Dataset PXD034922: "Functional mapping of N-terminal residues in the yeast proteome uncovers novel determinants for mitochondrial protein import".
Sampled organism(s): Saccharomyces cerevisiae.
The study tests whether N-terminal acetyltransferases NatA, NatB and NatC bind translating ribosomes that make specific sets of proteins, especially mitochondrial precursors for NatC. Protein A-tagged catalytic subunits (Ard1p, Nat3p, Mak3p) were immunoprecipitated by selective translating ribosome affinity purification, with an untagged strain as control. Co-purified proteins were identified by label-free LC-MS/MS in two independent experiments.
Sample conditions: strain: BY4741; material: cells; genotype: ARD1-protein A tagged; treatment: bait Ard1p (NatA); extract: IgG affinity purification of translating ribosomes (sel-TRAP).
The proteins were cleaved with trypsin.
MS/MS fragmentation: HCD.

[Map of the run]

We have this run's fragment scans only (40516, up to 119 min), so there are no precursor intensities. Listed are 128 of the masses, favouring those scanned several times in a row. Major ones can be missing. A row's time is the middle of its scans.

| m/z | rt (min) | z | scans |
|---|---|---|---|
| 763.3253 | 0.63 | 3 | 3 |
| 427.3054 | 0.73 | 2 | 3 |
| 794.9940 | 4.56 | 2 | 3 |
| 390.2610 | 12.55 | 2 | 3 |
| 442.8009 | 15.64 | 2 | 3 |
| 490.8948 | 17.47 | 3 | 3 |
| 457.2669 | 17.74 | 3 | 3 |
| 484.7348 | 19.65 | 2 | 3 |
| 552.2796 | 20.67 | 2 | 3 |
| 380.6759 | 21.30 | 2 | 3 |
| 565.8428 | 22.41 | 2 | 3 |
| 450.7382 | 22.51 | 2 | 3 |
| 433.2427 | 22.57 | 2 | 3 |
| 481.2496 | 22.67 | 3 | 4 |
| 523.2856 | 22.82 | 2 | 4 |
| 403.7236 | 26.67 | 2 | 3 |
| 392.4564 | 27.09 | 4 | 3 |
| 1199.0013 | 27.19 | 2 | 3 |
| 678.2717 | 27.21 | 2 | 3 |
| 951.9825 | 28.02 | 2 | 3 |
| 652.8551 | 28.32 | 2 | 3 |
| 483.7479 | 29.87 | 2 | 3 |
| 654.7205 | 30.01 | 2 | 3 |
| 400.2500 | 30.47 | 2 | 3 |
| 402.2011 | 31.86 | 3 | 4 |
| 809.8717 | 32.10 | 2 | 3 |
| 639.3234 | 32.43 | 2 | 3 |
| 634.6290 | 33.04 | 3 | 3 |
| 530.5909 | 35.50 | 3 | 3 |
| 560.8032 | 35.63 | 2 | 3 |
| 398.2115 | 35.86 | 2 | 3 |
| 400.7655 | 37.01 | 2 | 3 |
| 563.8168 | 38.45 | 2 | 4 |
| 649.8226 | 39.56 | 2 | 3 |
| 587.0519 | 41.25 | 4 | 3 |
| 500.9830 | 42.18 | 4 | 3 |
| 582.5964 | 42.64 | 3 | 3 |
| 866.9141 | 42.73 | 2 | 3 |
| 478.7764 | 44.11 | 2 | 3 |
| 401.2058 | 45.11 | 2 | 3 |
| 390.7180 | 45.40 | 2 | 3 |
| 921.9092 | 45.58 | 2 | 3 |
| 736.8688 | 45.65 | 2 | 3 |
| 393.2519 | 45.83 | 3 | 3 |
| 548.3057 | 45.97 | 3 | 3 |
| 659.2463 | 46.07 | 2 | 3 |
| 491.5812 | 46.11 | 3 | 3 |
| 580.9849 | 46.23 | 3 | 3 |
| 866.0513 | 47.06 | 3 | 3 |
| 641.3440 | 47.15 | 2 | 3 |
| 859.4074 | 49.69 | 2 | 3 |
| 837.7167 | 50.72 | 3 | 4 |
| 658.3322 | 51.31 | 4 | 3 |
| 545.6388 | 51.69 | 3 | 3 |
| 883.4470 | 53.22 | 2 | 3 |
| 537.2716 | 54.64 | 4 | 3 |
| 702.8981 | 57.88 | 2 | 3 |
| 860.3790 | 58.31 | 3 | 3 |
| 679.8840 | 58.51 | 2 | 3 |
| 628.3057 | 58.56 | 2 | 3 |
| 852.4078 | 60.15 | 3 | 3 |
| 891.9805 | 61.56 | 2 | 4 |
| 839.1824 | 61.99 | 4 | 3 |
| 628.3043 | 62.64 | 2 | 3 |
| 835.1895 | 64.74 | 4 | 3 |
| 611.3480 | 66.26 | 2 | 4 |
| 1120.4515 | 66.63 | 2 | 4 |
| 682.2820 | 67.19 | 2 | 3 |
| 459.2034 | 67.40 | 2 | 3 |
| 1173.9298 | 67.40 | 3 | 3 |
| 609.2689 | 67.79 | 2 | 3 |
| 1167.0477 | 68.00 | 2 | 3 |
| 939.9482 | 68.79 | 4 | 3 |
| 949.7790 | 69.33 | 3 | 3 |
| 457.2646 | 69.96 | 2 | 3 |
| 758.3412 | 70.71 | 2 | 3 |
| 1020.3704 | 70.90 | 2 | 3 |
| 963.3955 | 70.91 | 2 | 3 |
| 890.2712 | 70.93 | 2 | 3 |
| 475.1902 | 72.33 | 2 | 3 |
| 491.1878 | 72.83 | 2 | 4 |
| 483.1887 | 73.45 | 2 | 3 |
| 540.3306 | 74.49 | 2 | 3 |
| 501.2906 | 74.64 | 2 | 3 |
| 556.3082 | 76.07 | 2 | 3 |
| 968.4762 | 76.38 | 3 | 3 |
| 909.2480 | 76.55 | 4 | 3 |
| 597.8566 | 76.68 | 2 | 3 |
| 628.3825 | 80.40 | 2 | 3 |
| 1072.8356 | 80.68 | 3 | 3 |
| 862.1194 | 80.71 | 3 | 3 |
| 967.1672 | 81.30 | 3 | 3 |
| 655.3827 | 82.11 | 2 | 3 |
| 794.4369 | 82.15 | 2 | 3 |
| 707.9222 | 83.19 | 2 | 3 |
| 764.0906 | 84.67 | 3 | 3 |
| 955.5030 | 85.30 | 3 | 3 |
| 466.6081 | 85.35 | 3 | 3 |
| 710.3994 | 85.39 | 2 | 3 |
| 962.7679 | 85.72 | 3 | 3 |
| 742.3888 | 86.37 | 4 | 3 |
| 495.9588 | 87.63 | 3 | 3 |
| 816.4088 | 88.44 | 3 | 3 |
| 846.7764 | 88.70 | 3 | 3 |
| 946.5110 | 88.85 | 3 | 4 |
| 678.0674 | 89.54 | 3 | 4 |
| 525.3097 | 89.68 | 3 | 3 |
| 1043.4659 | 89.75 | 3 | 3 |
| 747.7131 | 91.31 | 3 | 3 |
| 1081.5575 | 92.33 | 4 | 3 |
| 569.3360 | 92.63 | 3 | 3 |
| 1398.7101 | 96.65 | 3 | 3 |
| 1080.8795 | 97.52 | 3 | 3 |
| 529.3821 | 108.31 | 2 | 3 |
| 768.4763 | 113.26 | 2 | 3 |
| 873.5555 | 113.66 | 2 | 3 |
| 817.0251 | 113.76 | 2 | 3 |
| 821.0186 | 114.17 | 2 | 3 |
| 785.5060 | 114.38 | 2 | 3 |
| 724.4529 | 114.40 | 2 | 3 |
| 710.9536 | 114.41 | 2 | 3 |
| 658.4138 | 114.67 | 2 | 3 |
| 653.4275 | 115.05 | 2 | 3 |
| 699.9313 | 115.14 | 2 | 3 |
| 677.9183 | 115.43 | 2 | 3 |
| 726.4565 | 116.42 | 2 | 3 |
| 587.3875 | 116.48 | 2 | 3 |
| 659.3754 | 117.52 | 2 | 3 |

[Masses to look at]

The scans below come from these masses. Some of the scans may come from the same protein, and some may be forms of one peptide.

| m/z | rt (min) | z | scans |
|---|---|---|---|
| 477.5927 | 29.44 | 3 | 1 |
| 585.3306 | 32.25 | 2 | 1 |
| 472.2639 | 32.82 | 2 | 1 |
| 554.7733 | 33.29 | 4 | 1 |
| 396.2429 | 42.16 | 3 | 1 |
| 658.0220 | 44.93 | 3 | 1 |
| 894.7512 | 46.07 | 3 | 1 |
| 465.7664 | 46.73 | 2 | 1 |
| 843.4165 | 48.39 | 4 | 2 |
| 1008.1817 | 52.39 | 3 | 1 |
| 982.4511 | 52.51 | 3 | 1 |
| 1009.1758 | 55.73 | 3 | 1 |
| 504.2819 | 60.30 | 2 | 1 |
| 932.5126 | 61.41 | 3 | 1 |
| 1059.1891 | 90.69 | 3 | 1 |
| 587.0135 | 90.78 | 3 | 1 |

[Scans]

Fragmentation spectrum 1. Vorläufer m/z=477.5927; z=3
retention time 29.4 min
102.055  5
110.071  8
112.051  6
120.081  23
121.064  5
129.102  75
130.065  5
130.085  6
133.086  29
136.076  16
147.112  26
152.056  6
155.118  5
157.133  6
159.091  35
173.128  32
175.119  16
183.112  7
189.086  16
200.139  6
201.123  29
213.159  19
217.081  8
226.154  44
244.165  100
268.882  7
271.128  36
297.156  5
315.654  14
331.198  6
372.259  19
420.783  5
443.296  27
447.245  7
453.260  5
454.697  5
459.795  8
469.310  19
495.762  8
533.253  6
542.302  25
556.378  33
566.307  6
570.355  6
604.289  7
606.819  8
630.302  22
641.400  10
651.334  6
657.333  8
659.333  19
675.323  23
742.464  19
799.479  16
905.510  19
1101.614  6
What each peak is:
102.055 → imm(E)
129.102 → y1-18
130.085 → y1-17
147.112 → y1
159.091 → imm(W)
173.128 → a2
183.112 → b2-18
189.086 → int(SE-28)
200.139 → int(AK)
201.123 → b2
217.081 → int(SE)
226.154 → y2-18
244.165 → y2
372.259 → y3
443.296 → y4
542.302 → y10-18^2
556.378 → y5
606.819 → y11-18^2
742.464 → y6
799.479 → y7
1101.614 → y10
Leading candidate: LSESNTGWLAKPK
How sure: secure, 99%
Other possibilities: -
From: COPII coat assembly protein SEC16 (SEC16, P48415)

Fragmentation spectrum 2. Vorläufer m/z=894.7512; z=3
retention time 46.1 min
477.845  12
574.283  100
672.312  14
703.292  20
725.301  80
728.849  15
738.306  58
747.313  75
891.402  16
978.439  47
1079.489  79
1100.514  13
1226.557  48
What each peak is:
574.283 → y5
672.312 → b12^2
728.849 → b13^2
891.402 → y8
978.439 → y9
1079.489 → y10
1100.514 → b10
1226.557 → y11
Leading candidate: KQDIADQETAENLFTSSTEPSENK
How sure: probable, 90%
Other possibilities: -
From: COPII coat assembly protein SEC16 (SEC16, P48415)

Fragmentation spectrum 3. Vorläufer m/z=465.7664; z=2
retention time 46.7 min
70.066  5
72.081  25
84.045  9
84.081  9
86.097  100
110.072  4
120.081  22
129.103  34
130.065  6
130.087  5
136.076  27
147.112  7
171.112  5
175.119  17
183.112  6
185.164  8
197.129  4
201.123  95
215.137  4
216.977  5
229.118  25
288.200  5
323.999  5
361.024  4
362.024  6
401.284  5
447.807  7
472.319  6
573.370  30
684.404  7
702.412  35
What each peak is:
84.045 → imm(E-18)
86.097 → imm(L/I)
175.119 → y1
201.123 → a2
229.118 → b2
288.200 → y2
401.284 → y3
472.319 → y4
573.370 → y5
684.404 → y6-18
702.412 → y6
Leading candidate: DLETAIIR
How sure: secure, 99%
Other possibilities: -
From: ATP-dependent DNA helicase MPH1 (MPH1, P40562)

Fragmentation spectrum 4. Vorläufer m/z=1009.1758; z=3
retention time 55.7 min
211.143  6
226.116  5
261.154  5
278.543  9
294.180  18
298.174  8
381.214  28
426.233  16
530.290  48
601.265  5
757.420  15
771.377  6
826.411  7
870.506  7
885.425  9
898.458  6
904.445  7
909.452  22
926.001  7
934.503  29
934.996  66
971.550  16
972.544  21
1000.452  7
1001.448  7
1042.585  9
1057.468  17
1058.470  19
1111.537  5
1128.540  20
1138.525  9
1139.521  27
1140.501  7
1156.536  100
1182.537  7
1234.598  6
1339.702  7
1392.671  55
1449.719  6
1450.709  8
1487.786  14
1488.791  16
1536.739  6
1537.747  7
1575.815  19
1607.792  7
What each peak is:
211.143 → int(LP)
261.154 → y2
294.180 → int(VPP)
381.214 → int(PPVS)
426.233 → int(NLPT)
530.290 → y5
601.265 → b5
757.420 → y7
771.377 → b7
870.506 → y8
885.425 → b8
926.001 → y18-17^2
934.503 → y18^2
934.996 → y18^2 13C
971.550 → y9
1000.452 → b9
1001.448 → b9 13C
1042.585 → y10
1057.468 → b10
1058.470 → b10 13C
1128.540 → a11
1138.525 → b11-18
1139.521 → b11-17
1156.536 → b11
1449.719 → b14
1450.709 → b14 13C
1487.786 → y14
1488.791 → y14 13C
1536.739 → b15
1537.747 → b15 13C
Leading candidate: HATQYGLNN[+0.9840]GVPPVSPYGQATINLPTANK with an M+2 precursor
How sure: probable, 90%
Other possibilities: -
From: COPII coat assembly protein SEC16 (SEC16, P48415)

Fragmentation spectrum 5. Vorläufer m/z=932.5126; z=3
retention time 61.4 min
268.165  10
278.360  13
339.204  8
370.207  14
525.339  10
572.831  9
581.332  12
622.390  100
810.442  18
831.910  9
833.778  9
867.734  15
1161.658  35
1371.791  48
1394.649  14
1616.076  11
What each peak is:
339.204 → int(PIQ)
370.207 → b3
525.339 → y5
581.332 → y11^2
622.390 → y6
810.442 → b7
1161.658 → y11
1371.791 → y13
Leading candidate: IQQLQQAPIQSGMPLPNTNIPPPALK with an M+1 precursor
How sure: uncertain, 55%
Other possibilities: -
From: COPII coat assembly protein SEC16 (SEC16, P48415), if the peptide is right

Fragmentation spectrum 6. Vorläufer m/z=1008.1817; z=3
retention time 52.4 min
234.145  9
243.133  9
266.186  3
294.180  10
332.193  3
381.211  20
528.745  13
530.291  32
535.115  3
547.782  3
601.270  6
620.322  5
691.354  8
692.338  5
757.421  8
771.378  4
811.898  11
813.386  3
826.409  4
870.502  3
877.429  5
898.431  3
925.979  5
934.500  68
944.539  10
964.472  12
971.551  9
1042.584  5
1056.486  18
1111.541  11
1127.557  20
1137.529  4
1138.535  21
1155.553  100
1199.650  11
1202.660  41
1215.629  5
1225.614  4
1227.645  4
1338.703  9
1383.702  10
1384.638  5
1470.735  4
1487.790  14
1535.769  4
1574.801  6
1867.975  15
What each peak is:
294.180 → int(VPP)
332.193 → y3
381.211 → int(PPVS)
528.745 → b10^2
530.291 → y5
601.270 → b5
757.421 → y7
771.378 → b7
870.502 → y8
898.431 → b17^2
925.979 → y18-17^2
934.500 → y18^2
971.551 → y9
1042.584 → y10
1056.486 → b10
1127.557 → a11
1137.529 → b11-18
1138.535 → b11-17
1155.553 → b11
1470.735 → y14-17
1487.790 → y14
1535.769 → b15
1574.801 → y15
1867.975 → y18
Leading candidate: HATQYGLNNGVPPVSPYGQATINLPTANK
How sure: probable, 90%
Other possibilities: -
From: COPII coat assembly protein SEC16 (SEC16, P48415)

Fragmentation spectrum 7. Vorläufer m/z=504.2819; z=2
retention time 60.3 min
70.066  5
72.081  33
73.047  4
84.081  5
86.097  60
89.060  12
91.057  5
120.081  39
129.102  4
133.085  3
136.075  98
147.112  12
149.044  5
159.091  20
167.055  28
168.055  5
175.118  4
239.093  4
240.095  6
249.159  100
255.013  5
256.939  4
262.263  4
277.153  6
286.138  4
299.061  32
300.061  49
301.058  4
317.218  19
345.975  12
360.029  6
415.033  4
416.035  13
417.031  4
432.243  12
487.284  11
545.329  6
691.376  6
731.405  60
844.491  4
What each peak is:
84.081 → imm(K-17)
86.097 → imm(L/I)
129.102 → y1-18
136.075 → imm(Y)
147.112 → y1
159.091 → imm(W)
249.159 → a2
277.153 → b2
286.138 → int(LDG)
317.218 → y3
432.243 → y4
545.329 → y5
731.405 → y6
844.491 → y7
Leading candidate: YIWLDGLK
How sure: secure, 99%
Other possibilities: -
From: ELMO family protein LMO1 (LMO1, Q07799)

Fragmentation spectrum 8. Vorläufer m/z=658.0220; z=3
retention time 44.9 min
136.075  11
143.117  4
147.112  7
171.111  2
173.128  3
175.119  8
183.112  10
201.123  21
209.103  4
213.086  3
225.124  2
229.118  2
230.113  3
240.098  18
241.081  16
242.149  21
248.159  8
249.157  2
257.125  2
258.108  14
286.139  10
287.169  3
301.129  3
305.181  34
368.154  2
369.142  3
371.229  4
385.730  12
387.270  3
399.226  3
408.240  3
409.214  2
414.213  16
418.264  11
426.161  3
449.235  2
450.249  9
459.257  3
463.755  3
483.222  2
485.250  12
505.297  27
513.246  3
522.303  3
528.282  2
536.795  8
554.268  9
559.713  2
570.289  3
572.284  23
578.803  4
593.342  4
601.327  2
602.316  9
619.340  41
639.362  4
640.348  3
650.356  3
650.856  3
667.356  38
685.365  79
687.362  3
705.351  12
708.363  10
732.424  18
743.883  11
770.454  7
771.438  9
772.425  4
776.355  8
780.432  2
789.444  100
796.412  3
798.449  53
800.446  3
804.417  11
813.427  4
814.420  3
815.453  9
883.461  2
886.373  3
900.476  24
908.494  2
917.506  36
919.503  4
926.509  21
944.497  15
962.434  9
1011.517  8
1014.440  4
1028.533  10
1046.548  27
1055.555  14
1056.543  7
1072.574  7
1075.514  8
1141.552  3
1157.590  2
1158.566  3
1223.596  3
What each peak is:
136.075 → imm(Y)
143.117 → int(GL-28)
147.112 → y1
171.111 → int(GL)
201.123 → y4-17^2
209.103 → int(HA)
230.113 → int(QE-28)
240.098 → int(QE-18)
242.149 → int(LQ)
248.159 → y2
249.157 → a2
258.108 → int(QE)
287.169 → y3-18
301.129 → int(YH)
305.181 → y3
414.213 → b3
418.264 → y4
450.249 → y9-18^2
459.257 → y9^2
463.755 → b8^2
485.250 → b4
505.297 → y5
528.282 → b9^2
554.268 → b5-18
572.284 → b5
578.803 → y11-18^2
601.327 → y6-18
602.316 → y6-17
619.340 → y6
667.356 → b6-18
685.365 → b6
732.424 → y7
770.454 → a7
771.438 → y8-18
772.425 → y8-17
780.432 → b7-18
789.444 → y8
798.449 → b7
900.476 → y9-17
908.494 → b8-18
917.506 → y9
926.509 → b8
1028.533 → y10-18
1046.548 → y10
1055.555 → b9
1157.590 → y11-17
1223.596 → b11-17
Leading candidate: IYHASLLQEQGLNSLGTK
How sure: secure, 99%
Other possibilities: -
From: COPII coat assembly protein SEC16 (SEC16, P48415)

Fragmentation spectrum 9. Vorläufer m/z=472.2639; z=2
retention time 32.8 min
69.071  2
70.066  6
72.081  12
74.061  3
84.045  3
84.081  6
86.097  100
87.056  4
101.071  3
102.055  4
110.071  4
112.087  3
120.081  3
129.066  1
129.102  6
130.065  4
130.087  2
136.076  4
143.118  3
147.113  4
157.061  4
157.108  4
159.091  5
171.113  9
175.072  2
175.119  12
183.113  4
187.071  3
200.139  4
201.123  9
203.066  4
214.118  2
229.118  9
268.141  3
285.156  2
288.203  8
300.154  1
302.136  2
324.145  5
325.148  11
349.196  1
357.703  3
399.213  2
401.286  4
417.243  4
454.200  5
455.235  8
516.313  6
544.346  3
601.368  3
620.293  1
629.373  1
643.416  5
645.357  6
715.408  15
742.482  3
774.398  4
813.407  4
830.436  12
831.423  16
What each peak is:
84.045 → imm(E-18)
86.097 → imm(L/I)
87.056 → imm(N)
102.055 → imm(E)
112.087 → imm(R-17)
157.108 → y1-18
175.119 → y1
201.123 → a2
229.118 → b2
288.203 → y2
325.148 → b3-18
401.286 → y3
601.368 → y5
715.408 → y6
813.407 → y7-17
830.436 → y7
Leading candidate: IDNEALLR
How sure: secure, 99%
Other possibilities: -
From: COPII coat assembly protein SEC16 (SEC16, P48415)

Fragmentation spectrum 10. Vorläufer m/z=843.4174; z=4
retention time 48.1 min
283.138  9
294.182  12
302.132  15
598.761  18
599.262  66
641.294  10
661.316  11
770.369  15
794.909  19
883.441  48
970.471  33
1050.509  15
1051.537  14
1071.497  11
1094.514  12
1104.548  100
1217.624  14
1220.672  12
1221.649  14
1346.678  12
What each peak is:
283.138 → int(PAN)
294.182 → int(VPP)
302.132 → b3
641.294 → int(PANETQ)
1050.509 → y18^2
1071.497 → b11
1104.548 → y9
1217.624 → y10
1346.678 → y11
Leading candidate: SDVPPVSSSTNISPANETQLEIPDTQELHHK
How sure: uncertain, 60%
Other possibilities: -
From: COPII coat assembly protein SEC16 (SEC16, P48415), if the peptide is right

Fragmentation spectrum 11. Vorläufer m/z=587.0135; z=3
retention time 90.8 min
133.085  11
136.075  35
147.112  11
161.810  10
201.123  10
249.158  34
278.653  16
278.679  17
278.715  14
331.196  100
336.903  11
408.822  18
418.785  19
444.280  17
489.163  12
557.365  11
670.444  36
What each peak is:
136.075 → imm(Y)
147.112 → y1
249.158 → a2
331.196 → y3
444.280 → y4
557.365 → y5
670.444 → y6
Leading candidate: LYDIIELTQLIIPSK
How sure: probable, 90%
Other possibilities: -
From: Uncharacterized protein YLR177W (YLR177W, Q06251)

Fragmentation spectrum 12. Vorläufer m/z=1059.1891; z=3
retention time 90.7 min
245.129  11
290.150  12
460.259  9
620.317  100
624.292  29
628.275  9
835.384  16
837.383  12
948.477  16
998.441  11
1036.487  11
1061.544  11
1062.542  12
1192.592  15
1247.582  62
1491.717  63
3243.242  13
What each peak is:
245.129 → int(PF)
620.317 → y5
624.292 → y11^2
628.275 → int(PFPNGD)
835.384 → b7
948.477 → b8
1036.487 → y9
1061.544 → b9
1062.542 → b9 13C
1192.592 → b10
1247.582 → y11
1491.717 → y13
Leading candidate: LLYNSDELLMYLSQPFPNGDMIPNAYR with an M+1 precursor
How sure: probable, 90%
Other possibilities: -
From: COPII coat assembly protein SEC16 (SEC16, P48415)

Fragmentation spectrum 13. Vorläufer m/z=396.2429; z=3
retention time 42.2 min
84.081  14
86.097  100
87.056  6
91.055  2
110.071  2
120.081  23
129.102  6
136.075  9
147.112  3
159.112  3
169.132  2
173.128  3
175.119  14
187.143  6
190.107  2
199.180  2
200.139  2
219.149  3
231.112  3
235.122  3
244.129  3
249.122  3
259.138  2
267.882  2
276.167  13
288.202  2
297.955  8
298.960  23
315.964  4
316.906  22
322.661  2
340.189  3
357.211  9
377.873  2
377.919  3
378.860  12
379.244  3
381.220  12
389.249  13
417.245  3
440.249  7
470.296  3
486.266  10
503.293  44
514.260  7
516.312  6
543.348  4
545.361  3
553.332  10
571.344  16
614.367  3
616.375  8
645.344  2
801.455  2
What each peak is:
84.081 → imm(K-17)
86.097 → imm(L/I)
87.056 → imm(N)
175.119 → y1
244.129 → b2
259.138 → y2-17
276.167 → y2
340.189 → b3-17
357.211 → b3
389.249 → y3
470.296 → b4
486.266 → y4-17
503.293 → y4
543.348 → a5
553.332 → b5-18
571.344 → b5
616.375 → y5
Leading candidate: KDILTINLTR
How sure: secure, 99%
Other possibilities: -
From: COPII coat assembly protein SEC16 (SEC16, P48415)

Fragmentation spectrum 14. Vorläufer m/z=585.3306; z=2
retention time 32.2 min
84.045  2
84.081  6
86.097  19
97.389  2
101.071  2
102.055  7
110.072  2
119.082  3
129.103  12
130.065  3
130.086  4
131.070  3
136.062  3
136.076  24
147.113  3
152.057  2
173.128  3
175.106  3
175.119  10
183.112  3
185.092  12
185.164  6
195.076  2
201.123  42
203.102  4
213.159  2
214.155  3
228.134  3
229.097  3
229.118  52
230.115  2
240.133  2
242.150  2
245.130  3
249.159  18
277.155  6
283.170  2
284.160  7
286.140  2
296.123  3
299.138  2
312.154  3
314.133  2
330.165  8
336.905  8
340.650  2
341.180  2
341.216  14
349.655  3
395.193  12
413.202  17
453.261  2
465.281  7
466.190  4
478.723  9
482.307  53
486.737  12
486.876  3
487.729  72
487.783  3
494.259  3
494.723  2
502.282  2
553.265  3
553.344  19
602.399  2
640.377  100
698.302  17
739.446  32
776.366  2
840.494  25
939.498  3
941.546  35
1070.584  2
What each peak is:
84.045 → imm(E-18)
86.097 → imm(L/I)
102.055 → imm(E)
175.106 → int(TT-28)
175.119 → y1
185.092 → int(TT-18)
201.123 → a2
203.102 → int(TT)
229.118 → b2
312.154 → b3-18
330.165 → b3
413.202 → b4-18
465.281 → y4-17
482.307 → y4
553.344 → y5
640.377 → y6
739.446 → y7
840.494 → y8
941.546 → y9
1070.584 → y10
Leading candidate: VETTVSAPPIR
How sure: secure, 99%
Other possibilities: -
From: COPII coat assembly protein SEC16 (SEC16, P48415)

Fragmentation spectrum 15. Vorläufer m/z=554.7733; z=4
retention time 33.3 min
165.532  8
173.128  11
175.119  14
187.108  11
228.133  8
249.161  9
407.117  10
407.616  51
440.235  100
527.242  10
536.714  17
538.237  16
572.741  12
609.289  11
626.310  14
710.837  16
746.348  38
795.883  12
What each peak is:
228.133 → int(VAG)
527.242 → b5
609.289 → b6-17
626.310 → b6
710.837 → y12^2
746.348 → y13^2
795.883 → y14^2
Leading candidate: NPSLDVVAGELHNNNEHTQK
How sure: uncertain, 60%
Other possibilities: -
From: COPII coat assembly protein SEC16 (SEC16, P48415), if the peptide is right

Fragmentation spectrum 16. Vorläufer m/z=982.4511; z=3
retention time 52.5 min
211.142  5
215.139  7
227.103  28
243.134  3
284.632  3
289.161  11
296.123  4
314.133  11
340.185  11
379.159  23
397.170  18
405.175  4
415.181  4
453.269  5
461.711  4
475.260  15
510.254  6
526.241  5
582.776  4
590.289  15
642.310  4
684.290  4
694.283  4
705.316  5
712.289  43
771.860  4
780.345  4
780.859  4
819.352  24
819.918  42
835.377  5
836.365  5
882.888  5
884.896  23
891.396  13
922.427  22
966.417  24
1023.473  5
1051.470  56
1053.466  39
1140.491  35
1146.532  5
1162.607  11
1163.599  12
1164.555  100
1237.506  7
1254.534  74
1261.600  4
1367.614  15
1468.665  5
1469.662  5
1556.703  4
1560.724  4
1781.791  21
What each peak is:
215.139 → int(TI)
227.103 → int(EP)
243.134 → int(LE)
289.161 → y2
296.123 → int(PES-18)
314.133 → int(PES)
340.185 → int(EPL)
405.175 → b8^2
415.181 → int(PEST)
453.269 → int(PLEL)
461.711 → b9^2
475.260 → y4
526.241 → b10^2
582.776 → b11^2
590.289 → y5
642.310 → int(PESTIN)
684.290 → a7
694.283 → b7-18
705.316 → y6
712.289 → b7
780.859 → b15-18^2
819.352 → y7
882.888 → y16-17^2
891.396 → y16^2
922.427 → b9
966.417 → y8
1023.473 → a10
1051.470 → b10
1053.466 → y9
1140.491 → y10
1146.532 → b11-18
1164.555 → b11
1237.506 → y11-17
1254.534 → y11
1261.600 → b12
1367.614 → y12
1468.665 → y13
1469.662 → y13 13C
1560.724 → b15-18
1781.791 → y16
Leading candidate: AASHSEEPLELPESTINSSFNDDSVNR
How sure: secure, 99%
Other possibilities: -
From: COPII coat assembly protein SEC16 (SEC16, P48415)

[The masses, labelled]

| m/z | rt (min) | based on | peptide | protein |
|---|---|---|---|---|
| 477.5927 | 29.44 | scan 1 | LSESNTGWLAKPK | SEC16 |
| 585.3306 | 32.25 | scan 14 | VETTVSAPPIR | SEC16 |
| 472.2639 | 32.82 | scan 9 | IDNEALLR | SEC16 |
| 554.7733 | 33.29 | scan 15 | NPSLDVVAGELHNNNEHTQK (uncertain) | SEC16, if the peptide is right |
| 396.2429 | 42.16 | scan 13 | KDILTINLTR | SEC16 |
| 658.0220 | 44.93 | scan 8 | IYHASLLQEQGLNSLGTK | SEC16 |
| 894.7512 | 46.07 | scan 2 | KQDIADQETAENLFTSSTEPSENK | SEC16 |
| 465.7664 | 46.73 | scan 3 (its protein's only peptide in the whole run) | DLETAIIR | MPH1 (rests on one peptide) |
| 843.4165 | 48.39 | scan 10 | SDVPPVSSSTNISPANETQLEIPDTQELHHK (uncertain) | SEC16, if the peptide is right |
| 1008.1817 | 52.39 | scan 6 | HATQYGLNNGVPPVSPYGQATINLPTANK | SEC16 |
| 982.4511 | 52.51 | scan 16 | AASHSEEPLELPESTINSSFNDDSVNR | SEC16 |
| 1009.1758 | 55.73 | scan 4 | HATQYGLNN[+0.9840]GVPPVSPYGQATINLPTANK with an M+2 precursor | SEC16 |
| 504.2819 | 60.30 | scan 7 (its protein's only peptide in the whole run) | YIWLDGLK | LMO1 (rests on one peptide) |
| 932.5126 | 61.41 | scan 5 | IQQLQQAPIQSGMPLPNTNIPPPALK with an M+1 precursor (uncertain) | SEC16, if the peptide is right |
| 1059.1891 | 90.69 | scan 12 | LLYNSDELLMYLSQPFPNGDMIPNAYR with an M+1 precursor | SEC16 |
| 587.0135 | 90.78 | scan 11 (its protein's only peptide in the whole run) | LYDIIELTQLIIPSK | YLR177W (rests on one peptide) |

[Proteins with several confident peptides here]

- Scans 1, 2, 4, 6, 8, 9, 12, 13, 14 and 16: 9 peptides of COPII coat assembly protein SEC16 (SEC16, P48415). These scans cover residues 26-52, 273-296, 744-754, 773-801, 983-990, 1101-1127, 1339-1356, 1371-1380 and 1389-1401 of its 2195 residues. Scans 5, 10 and 15 may belong here too.